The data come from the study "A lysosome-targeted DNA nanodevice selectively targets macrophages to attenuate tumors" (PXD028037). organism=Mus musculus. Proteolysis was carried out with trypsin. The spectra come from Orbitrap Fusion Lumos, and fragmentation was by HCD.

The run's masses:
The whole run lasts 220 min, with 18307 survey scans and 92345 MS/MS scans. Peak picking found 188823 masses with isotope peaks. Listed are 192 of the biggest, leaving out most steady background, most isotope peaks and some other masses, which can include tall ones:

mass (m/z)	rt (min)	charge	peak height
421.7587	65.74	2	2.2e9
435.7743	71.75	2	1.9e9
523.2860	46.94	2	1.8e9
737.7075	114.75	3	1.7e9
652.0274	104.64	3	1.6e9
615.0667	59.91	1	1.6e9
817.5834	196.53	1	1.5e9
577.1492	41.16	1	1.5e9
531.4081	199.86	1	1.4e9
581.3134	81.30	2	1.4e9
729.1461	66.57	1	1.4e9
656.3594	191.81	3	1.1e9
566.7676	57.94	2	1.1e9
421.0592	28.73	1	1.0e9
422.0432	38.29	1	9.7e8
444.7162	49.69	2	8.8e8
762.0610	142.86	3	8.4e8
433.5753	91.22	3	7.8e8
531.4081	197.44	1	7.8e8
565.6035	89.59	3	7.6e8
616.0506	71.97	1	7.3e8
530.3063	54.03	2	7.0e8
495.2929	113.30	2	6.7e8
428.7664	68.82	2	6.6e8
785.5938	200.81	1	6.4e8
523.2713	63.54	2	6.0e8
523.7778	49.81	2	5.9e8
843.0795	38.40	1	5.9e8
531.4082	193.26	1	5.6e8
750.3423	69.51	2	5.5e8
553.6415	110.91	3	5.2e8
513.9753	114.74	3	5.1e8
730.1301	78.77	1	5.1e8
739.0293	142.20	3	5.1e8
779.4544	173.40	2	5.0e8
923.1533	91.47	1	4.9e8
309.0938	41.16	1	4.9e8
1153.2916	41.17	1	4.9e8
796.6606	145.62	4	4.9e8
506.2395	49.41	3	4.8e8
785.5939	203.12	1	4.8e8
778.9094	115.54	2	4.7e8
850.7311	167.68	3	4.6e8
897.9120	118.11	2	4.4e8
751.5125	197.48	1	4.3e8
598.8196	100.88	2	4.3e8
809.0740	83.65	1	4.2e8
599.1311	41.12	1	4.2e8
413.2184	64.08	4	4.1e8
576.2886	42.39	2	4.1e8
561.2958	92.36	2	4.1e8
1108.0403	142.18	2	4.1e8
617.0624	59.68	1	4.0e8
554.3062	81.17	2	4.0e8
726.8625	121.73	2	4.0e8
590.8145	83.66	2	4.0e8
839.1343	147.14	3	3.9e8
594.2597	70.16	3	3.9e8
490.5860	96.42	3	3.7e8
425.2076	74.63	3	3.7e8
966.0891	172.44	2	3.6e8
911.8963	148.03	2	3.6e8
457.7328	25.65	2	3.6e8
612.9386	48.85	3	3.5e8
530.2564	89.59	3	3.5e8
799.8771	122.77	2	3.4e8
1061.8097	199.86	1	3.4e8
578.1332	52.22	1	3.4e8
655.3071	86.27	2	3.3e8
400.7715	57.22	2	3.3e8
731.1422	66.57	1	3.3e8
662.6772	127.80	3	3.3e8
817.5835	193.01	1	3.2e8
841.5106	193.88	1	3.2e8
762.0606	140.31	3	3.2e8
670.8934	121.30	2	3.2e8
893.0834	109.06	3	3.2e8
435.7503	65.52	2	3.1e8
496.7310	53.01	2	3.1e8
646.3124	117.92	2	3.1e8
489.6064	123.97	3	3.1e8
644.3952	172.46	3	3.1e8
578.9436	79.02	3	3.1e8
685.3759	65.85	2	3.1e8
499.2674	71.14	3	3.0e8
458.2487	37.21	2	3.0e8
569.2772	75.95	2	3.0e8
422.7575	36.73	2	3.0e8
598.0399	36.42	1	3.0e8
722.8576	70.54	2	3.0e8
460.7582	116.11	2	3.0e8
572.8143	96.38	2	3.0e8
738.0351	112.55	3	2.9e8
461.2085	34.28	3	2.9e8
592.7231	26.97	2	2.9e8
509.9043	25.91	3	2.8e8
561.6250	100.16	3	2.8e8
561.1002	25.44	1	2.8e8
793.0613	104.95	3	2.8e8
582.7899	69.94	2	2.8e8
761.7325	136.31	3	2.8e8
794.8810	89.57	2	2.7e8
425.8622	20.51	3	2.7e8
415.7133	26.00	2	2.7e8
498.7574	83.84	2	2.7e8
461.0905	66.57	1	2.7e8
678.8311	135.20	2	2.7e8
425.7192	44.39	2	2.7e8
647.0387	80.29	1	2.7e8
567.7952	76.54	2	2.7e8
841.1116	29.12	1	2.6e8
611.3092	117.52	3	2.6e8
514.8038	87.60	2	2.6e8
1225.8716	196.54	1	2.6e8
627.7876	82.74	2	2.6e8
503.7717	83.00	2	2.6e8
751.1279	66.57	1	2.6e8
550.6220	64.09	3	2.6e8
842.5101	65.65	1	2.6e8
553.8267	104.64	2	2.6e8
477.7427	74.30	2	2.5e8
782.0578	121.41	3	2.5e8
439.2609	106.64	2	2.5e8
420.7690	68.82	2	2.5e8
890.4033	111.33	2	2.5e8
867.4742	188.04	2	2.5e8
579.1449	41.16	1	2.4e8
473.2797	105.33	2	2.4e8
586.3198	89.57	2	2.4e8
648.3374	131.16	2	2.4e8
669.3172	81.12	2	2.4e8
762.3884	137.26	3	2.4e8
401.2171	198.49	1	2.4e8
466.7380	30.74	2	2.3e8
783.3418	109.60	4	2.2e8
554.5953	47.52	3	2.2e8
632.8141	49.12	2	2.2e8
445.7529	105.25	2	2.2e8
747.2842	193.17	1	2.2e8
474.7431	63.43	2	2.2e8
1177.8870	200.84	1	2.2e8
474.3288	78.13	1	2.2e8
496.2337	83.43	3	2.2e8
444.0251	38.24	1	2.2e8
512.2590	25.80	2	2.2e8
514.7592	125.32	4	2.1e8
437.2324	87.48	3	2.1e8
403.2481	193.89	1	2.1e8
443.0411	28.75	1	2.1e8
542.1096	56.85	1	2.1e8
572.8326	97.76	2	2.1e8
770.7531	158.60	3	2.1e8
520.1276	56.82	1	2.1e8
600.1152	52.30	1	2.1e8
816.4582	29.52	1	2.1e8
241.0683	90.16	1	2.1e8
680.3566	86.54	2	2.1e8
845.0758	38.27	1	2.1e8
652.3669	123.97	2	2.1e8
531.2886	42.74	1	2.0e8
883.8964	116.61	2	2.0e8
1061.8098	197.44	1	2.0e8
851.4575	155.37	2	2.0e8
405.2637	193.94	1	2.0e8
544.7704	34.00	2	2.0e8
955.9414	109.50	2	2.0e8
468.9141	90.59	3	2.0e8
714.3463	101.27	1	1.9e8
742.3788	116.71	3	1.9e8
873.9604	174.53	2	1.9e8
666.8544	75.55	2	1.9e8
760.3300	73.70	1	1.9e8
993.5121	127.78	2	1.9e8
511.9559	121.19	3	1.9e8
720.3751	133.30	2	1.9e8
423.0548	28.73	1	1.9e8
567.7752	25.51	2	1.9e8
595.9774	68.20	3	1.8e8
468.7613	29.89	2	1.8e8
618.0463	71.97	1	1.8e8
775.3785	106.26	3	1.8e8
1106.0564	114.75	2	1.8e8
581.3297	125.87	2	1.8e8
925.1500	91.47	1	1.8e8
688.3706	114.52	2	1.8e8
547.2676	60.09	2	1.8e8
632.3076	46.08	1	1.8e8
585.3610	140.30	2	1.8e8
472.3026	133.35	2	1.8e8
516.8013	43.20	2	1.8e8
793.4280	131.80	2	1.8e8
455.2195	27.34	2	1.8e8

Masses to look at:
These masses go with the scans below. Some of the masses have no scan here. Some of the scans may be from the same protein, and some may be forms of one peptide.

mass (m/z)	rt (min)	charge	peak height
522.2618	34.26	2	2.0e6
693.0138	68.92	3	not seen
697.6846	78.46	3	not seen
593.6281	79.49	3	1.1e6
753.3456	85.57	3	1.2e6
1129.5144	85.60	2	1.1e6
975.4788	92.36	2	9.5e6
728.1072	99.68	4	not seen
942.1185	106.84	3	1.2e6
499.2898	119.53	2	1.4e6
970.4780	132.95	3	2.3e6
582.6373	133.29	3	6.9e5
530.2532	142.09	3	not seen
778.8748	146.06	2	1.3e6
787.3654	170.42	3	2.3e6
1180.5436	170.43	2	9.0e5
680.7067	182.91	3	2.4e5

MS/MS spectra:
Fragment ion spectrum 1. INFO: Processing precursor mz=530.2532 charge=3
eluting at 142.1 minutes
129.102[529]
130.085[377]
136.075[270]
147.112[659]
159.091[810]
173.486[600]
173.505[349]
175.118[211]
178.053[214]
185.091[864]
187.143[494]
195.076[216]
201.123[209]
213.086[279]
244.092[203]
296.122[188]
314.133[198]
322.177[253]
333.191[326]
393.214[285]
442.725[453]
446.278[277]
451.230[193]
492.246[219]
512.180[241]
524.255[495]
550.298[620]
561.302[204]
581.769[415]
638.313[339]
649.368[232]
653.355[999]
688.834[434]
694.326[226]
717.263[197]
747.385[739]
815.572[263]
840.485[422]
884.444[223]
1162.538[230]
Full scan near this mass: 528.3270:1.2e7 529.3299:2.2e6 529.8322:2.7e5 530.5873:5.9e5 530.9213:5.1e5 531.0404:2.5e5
Best candidate: DPTLDYHWDLWK - near certain
Peak identities:
147.112 → y1
333.191 → y2
446.278 → y3
561.302 → y4
747.385 → y5
884.444 → y6
442.725 → y6^2
524.255 → y7^2
1162.538 → y8
581.769 → y8^2
638.313 → y9^2
688.834 → y10^2
213.086 → b2
314.133 → b3
129.102 → y1-H2O
130.085 → y1-NH3
195.076 → b2-H2O
296.122 → b3-H2O
185.091 → a2
136.075 → immonium Y
159.091 → immonium W

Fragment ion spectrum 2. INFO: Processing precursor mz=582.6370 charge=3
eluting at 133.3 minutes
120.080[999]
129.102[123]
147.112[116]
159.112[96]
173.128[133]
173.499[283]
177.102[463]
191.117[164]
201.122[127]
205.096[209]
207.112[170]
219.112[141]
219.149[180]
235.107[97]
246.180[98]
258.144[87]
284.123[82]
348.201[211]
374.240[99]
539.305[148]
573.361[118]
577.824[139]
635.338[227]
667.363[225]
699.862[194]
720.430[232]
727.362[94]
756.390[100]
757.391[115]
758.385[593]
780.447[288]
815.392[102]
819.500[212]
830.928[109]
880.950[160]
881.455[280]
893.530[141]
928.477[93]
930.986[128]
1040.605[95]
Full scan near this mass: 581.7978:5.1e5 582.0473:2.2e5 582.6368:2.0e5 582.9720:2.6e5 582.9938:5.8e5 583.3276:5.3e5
Best candidate: FSLEN(+0.98)NFLLQHNIR - very likely or FSLENN(+0.98)FLLQHNIR - long shot
Too few site-determining ions to place the modification firmly.
Peak identities (best match):
539.305 → y4
667.363 → y5
780.447 → y6
893.530 → y7
1040.605 → y8
577.824 → y9^2
635.338 → y10^2
699.862 → y11^2
235.107 → b2
207.112 → a2
120.080 → immonium F

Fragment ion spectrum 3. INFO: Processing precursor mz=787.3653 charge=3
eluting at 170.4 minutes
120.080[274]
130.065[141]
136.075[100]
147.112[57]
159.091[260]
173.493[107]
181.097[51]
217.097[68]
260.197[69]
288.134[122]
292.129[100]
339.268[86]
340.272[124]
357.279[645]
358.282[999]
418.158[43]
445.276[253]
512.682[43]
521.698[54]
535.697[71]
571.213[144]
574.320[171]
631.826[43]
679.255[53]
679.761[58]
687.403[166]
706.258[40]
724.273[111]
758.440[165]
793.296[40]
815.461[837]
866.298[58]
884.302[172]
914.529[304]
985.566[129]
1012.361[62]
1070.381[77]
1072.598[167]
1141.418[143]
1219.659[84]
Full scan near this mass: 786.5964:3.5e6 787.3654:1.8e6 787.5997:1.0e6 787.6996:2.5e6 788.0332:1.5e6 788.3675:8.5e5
Best candidate: YQGSC(+57.02)GAC(+57.02)WAFSAVGALEGQLK - near certain
Peak identities:
147.112 → y1
260.197 → y2
445.276 → y4
574.320 → y5
687.403 → y6
758.440 → y7
815.461 → y8
914.529 → y9
985.566 → y10
1072.598 → y11
1219.659 → y12
292.129 → b2
724.273 → b7
884.302 → b8
1070.381 → b9
1141.418 → b10
706.258 → b7-H2O
866.298 → b8-H2O
120.080 → immonium F
136.075 → immonium Y
159.091 → immonium W

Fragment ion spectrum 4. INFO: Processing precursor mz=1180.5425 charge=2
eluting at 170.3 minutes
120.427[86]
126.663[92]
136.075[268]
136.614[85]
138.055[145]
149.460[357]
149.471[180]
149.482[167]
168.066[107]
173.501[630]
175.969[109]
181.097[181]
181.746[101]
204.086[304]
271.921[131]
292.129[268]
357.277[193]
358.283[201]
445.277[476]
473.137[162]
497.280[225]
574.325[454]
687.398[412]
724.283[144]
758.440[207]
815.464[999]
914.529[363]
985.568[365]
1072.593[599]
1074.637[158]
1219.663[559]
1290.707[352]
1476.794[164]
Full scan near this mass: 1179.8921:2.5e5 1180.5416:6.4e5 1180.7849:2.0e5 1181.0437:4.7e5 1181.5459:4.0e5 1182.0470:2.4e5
The same neutral mass as scan 3, in a different charge state and at about the same time. The peaks in common include that scan's y5, y6, y7, y8, y9, y10, y11 and y12.
Best candidate: YQGSC(+57.02)GAC(+57.02)WAFSAVGALEGQLK - near certain
Peak identities:
445.277 → y4
574.325 → y5
687.398 → y6
758.440 → y7
815.464 → y8
914.529 → y9
985.568 → y10
1072.593 → y11
1219.663 → y12
1290.707 → y13
1476.794 → y14
292.129 → b2
724.283 → b7
136.075 → immonium Y

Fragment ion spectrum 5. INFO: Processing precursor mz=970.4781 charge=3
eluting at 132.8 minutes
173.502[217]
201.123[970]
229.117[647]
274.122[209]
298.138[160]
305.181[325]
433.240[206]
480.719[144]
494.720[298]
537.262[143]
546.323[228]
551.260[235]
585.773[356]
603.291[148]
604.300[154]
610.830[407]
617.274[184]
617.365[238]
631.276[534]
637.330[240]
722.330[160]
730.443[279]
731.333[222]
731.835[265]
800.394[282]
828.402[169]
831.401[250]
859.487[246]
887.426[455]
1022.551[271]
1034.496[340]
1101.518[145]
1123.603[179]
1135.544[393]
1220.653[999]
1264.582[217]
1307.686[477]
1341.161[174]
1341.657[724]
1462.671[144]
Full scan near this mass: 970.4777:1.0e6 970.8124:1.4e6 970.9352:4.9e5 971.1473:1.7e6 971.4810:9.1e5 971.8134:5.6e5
Best candidate: VEPADRYPQC(+57.02)LC(+57.02)LSPTYELALQTGK - near certain
Peak identities:
305.181 → y3
433.240 → y4
546.323 → y5
617.365 → y6
730.443 → y7
859.487 → y8
1022.551 → y9
1123.603 → y10
1220.653 → y11
610.830 → y11^2
1307.686 → y12
1341.161 → y23^2
229.117 → b2
831.401 → b7
201.123 → a2
274.122 → int C(+57.02)L
298.138 → int EPA
603.291 → int PADRY
604.300 → int PTYEL
Looks chimeric with: EVSSGSEETFSYSDFLR, charge 2, m/z 970.43; its peaks: y5 637.330, y6 800.394, y7 887.426, y8 1034.496, y9 1135.544, y10 1264.582

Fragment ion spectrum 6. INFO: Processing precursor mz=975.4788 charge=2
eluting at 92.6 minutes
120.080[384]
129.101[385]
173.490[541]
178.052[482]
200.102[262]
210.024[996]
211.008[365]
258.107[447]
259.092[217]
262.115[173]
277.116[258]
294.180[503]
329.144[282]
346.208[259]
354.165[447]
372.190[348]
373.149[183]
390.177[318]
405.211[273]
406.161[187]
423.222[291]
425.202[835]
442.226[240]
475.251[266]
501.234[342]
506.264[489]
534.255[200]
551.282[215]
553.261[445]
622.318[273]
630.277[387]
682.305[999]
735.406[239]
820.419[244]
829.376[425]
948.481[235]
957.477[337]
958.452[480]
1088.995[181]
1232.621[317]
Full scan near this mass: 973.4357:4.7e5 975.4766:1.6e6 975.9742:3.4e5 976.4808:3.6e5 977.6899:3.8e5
Best candidate: FNQAQEGNIQNTVMLDK - very likely
Peak identities:
506.264 → y4
820.419 → y7
948.481 → y8
1232.621 → y11
262.115 → b2
390.177 → b3
129.101 → y1-H2O
373.149 → b3-NH3
120.080 → immonium F

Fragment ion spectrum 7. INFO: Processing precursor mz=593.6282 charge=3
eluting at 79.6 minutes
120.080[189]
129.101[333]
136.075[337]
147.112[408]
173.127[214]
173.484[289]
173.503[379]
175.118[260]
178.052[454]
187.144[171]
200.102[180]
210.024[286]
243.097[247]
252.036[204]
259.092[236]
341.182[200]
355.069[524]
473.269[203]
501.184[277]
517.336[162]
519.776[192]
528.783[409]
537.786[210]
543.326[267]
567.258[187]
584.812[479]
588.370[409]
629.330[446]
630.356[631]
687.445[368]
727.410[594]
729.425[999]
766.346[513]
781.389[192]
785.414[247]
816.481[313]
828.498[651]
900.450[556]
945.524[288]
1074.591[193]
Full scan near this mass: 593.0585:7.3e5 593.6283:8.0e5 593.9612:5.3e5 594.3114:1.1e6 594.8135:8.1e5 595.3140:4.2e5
Best candidate: AQTAHEGALN(+0.98)GVTFYAK - very likely
Peak identities:
147.112 → y1
629.330 → y5
785.414 → y7
900.450 → y8
200.102 → b2
766.346 → b8
129.101 → y1-H2O
781.389 → y15-H2O^2
567.258 → b12-NH3^2
120.080 → immonium F
136.075 → immonium Y

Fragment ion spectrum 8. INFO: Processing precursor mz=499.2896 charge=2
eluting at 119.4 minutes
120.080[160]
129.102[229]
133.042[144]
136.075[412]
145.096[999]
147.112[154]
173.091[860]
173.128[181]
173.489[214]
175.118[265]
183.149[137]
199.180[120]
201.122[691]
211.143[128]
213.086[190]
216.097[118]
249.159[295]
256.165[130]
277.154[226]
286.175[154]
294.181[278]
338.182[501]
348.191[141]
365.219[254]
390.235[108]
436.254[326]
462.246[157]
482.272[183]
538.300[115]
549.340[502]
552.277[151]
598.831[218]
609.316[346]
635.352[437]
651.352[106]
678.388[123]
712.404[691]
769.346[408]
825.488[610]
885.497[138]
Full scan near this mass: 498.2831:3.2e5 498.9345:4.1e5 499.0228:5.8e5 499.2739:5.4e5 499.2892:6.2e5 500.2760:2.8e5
Best candidate: TALYLAAFK - near certain
Peak identities:
147.112 → y1
294.181 → y2
365.219 → y3
436.254 → y4
549.340 → y5
712.404 → y6
825.488 → y7
173.091 → b2
286.175 → b3
129.102 → y1-H2O
277.154 → y2-NH3
348.191 → y3-NH3
145.096 → a2
256.165 → int LAA
390.235 → int LYL
120.080 → immonium F
136.075 → immonium Y

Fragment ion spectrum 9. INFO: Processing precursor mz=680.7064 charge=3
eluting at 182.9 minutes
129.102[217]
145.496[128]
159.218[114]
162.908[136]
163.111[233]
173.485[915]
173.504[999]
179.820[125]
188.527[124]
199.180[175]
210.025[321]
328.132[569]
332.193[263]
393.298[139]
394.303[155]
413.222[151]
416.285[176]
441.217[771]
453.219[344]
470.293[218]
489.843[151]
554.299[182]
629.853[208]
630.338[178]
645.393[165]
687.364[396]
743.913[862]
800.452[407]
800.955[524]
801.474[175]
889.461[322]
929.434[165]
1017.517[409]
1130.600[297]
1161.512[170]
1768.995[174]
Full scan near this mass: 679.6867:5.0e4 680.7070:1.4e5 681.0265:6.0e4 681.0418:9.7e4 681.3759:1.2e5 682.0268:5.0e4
Best candidate: C(+39.99)ALLILDKIQDESLINAK - likely
Peak identities:
332.193 → y3
645.393 → y6
889.461 → y8
1017.517 → y9
1130.600 → y10
629.853 → y11^2
687.364 → y12^2
743.913 → y13^2
800.452 → y14^2
328.132 → b3
441.217 → b4
554.299 → b5
129.102 → y1-H2O
413.222 → a4
470.293 → int ILDK
800.955 → y14^2 13C

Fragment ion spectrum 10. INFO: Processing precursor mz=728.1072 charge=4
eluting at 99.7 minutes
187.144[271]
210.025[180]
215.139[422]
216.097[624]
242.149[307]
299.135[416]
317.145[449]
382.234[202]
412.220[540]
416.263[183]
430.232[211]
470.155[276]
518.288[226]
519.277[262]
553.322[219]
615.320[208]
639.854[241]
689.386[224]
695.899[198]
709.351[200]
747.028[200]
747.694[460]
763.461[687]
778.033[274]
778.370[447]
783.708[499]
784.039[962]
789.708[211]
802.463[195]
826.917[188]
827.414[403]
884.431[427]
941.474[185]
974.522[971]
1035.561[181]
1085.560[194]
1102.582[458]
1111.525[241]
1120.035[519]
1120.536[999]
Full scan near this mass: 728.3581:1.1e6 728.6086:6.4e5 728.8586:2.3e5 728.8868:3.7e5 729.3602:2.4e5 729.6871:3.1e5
Best candidate: SQTLIQN(+0.98)GGEIDC(+57.02)VDKDGNTPLHVAAR - very likely
Peak identities:
416.263 → y4
553.322 → y5
763.461 → y7
382.234 → y7^2
1035.561 → y10
518.288 → y10^2
639.854 → y12^2
826.917 → y15^2
884.431 → y16^2
1120.035 → y21^2
747.028 → y21^3
789.708 → y22^3
827.414 → y23^3
941.474 → y26^3
216.097 → b2
317.145 → b3
430.232 → b4
1111.525 → y21-NH3^2
299.135 → b3-H2O
412.220 → b4-H2O
187.144 → int TL-CO
215.139 → int TL
242.149 → int IQ
1120.536 → y21^2 13C

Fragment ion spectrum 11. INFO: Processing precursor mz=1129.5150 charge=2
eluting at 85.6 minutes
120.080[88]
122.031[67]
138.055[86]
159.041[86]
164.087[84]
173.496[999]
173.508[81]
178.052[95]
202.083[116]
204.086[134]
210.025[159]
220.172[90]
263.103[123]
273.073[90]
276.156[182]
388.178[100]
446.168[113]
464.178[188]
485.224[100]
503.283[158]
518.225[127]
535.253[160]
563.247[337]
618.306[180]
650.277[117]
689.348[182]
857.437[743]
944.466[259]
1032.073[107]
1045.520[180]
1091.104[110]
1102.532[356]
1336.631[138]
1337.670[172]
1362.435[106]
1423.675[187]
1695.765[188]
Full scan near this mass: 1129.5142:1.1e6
Best candidate: FDSNVSGQSSFGTSPAADNIEK - near certain
Peak identities:
276.156 → y2
503.283 → y4
618.306 → y5
689.348 → y6
857.437 → y8
944.466 → y9
1045.520 → y10
1102.532 → y11
1336.631 → y13
1423.675 → y14
1695.765 → y17
263.103 → b2
464.178 → b4
563.247 → b5
650.277 → b6
446.168 → b4-H2O
535.253 → a5
202.083 → int SN
120.080 → immonium F

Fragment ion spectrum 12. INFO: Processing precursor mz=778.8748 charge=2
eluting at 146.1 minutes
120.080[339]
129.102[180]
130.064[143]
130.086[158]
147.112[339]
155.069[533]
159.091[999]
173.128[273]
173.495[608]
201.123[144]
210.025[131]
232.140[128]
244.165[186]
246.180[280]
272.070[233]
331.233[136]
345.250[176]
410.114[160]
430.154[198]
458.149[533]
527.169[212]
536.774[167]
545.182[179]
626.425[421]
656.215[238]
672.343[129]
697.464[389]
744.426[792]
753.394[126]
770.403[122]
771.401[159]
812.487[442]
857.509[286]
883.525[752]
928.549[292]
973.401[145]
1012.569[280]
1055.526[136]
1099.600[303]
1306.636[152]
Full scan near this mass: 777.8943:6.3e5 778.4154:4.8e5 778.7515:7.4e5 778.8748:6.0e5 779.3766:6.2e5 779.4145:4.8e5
Best candidate: C(+57.02)Q(-17.03)WSEADAPLAVVK - likely
Peak identities:
147.112 → y1
246.180 → y2
345.250 → y3
626.425 → y6
697.464 → y7
812.487 → y8
883.525 → y9
1012.569 → y10
1099.600 → y11
272.070 → b2
458.149 → b3
545.182 → b4
129.102 → y1-H2O
130.086 → y1-NH3
527.169 → b4-H2O
656.215 → b5-H2O
430.154 → a3
159.091 → immonium W

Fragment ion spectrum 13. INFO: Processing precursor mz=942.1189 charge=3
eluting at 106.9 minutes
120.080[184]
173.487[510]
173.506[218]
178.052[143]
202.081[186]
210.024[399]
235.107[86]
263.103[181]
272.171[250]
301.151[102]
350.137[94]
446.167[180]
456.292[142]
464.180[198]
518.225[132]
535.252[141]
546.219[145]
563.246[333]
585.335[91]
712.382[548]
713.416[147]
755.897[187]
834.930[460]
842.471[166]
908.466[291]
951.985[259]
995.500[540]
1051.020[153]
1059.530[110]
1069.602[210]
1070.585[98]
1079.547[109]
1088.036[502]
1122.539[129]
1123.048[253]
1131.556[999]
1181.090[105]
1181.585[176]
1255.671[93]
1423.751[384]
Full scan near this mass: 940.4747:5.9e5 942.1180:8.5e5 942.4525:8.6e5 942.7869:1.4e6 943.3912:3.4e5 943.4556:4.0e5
Relative to scan 11, the neutral mass is about 566.32 Da heavier. The peaks in common include that scan's b2, b4 and b5. Moved by the same mass: that scan's y2 to 842.471 (y7 here), y4 to 1069.602 (y9 here), y6 to 1255.671 (y11 here), y8 to 1423.751 (y13 here).
Best candidate: FDSNVSGQSSFGTSPAADNIEKEALPR - near certain
Peak identities:
272.171 → y2
456.292 → y4
585.335 → y5
842.471 → y7
1069.602 → y9
1255.671 → y11
1423.751 → y13
712.382 → y13^2
755.897 → y14^2
834.930 → y16^2
908.466 → y17^2
951.985 → y18^2
995.500 → y19^2
1059.530 → y20^2
1088.036 → y21^2
1131.556 → y22^2
1181.090 → y23^2
263.103 → b2
350.137 → b3
464.180 → b4
563.246 → b5
1051.020 → y20-NH3^2
1122.539 → y22-H2O^2
1123.048 → y22-NH3^2
446.167 → b4-H2O
546.219 → b5-NH3
235.107 → a2
535.252 → a5
202.081 → int SN
301.151 → int SNV
120.080 → immonium F
1181.585 → y23^2 13C

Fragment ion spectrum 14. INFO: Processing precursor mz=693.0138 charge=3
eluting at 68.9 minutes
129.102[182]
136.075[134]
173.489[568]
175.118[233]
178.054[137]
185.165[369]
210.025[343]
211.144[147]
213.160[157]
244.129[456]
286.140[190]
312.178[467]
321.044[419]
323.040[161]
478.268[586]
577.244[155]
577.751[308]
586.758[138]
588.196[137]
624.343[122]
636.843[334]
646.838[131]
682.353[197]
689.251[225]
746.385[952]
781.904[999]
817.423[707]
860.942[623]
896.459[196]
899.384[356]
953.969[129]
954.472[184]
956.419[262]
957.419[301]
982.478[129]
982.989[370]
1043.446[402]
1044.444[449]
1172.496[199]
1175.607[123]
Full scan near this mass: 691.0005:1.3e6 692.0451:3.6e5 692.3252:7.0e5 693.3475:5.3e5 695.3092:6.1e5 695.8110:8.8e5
Best candidate: LGDASAAGAAAVSSAASETGTRR - very likely
Peak identities:
175.118 → y1
646.838 → y13^2
682.353 → y14^2
746.385 → y16^2
781.904 → y17^2
817.423 → y18^2
860.942 → y19^2
896.459 → y20^2
953.969 → y21^2
982.478 → y22^2
286.140 → b3
954.472 → y21^2 13C

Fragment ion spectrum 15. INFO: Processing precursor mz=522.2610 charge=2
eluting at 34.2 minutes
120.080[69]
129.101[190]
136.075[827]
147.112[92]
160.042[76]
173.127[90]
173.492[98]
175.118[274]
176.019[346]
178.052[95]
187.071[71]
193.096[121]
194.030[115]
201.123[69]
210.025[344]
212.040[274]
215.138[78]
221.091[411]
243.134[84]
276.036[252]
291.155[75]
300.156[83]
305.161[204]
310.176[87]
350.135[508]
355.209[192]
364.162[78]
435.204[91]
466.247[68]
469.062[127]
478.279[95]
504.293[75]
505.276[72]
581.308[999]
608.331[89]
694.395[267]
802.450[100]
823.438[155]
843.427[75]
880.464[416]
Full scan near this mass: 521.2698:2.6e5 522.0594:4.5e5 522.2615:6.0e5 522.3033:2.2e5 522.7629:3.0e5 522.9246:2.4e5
Best candidate: ELGYDRYK - very likely
Peak identities:
147.112 → y1
310.176 → y2
581.308 → y4
291.155 → y4^2
243.134 → b2
300.156 → b3
129.101 → y1-H2O
215.138 → a2
136.075 → immonium Y

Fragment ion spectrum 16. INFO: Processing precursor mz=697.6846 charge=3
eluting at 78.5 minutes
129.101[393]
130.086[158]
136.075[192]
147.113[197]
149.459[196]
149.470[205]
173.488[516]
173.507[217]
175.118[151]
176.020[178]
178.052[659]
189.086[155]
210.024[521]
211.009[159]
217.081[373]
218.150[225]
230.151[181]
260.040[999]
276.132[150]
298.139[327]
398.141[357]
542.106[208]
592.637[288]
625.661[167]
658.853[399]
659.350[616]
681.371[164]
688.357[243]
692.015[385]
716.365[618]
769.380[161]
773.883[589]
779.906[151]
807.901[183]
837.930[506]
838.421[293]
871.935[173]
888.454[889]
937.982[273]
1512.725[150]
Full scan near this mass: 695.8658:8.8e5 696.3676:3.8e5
Best candidate: DTVTKDN(+0.98)GIRPSSLEQMAK - very likely
Peak identities:
147.113 → y1
218.150 → y2
658.853 → y12^2
716.365 → y13^2
773.883 → y14^2
837.930 → y15^2
888.454 → y16^2
592.637 → y16^3
937.982 → y17^2
625.661 → y17^3
217.081 → b2
807.901 → b15^2
871.935 → b16^2
129.101 → y1-H2O
130.086 → y1-NH3
298.139 → b3-H2O
189.086 → a2
692.015 → prec-NH3^3
230.151 → int TK
659.350 → y12^2 13C

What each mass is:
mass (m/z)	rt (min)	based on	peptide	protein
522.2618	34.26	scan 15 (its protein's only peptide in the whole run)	ELGYDRYK	Dynlt2b (rests on one peptide)
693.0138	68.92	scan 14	LGDASAAGAAAVSSAASETGTRR	Safb
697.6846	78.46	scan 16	DTVTKDN(+0.98)GIRPSSLEQMAK	Hadhb
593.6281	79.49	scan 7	AQTAHEGALN(+0.98)GVTFYAK	Lss
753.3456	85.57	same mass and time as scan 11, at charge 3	FDSNVSGQSSFGTSPAADNIEK	Ociad1
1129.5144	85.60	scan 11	FDSNVSGQSSFGTSPAADNIEK	Ociad1
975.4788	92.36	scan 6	FNQAQEGNIQNTVMLDK	Stat1
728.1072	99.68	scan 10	SQTLIQN(+0.98)GGEIDC(+57.02)VDKDGNTPLHVAAR	Ankrd44
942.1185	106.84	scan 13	FDSNVSGQSSFGTSPAADNIEKEALPR	Ociad1
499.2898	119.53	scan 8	TALYLAAFK	Ankrd44
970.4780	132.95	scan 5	VEPADRYPQC(+57.02)LC(+57.02)LSPTYELALQTGK	Ddx19a
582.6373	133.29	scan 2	FSLEN(+0.98)NFLLQHNIR (site uncertain)	Stat1
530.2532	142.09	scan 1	DPTLDYHWDLWK	Ctss
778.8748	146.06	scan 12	C(+57.02)Q(-17.03)WSEADAPLAVVK (uncertain)	Safb (or a close relative), if the peptide is right
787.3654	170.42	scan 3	YQGSC(+57.02)GAC(+57.02)WAFSAVGALEGQLK	Ctss
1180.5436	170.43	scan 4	YQGSC(+57.02)GAC(+57.02)WAFSAVGALEGQLK	Ctss
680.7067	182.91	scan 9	C(+39.99)ALLILDKIQDESLINAK (uncertain)	Ankrd44, if the peptide is right

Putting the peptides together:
- Scans 1, 3 and 4: 2 peptides of Cathepsin S (Ctss, O70370). These scans cover residues 29-40 and 140-161 of its 340 residues.
- Scans 2 and 6: 2 peptides of Signal transducer and activator of transcription 1 (Stat1, P42225). These scans cover residues 71-84 and 122-138 of its 749 residues.
- Scans 8 and 10: 2 peptides of Serine/threonine-protein phosphatase 6 regulatory ankyrin repeat subunit B (Ankrd44, B2RXR6). These scans cover residues 322-348 and 602-610 of its 993 residues. Scan 9 may belong here too.
- Scans 11 and 13: 2 peptides of OCIA domain-containing protein 1 (Ociad1, Q9CRD0). These scans cover residues 134-160 of its 247 residues.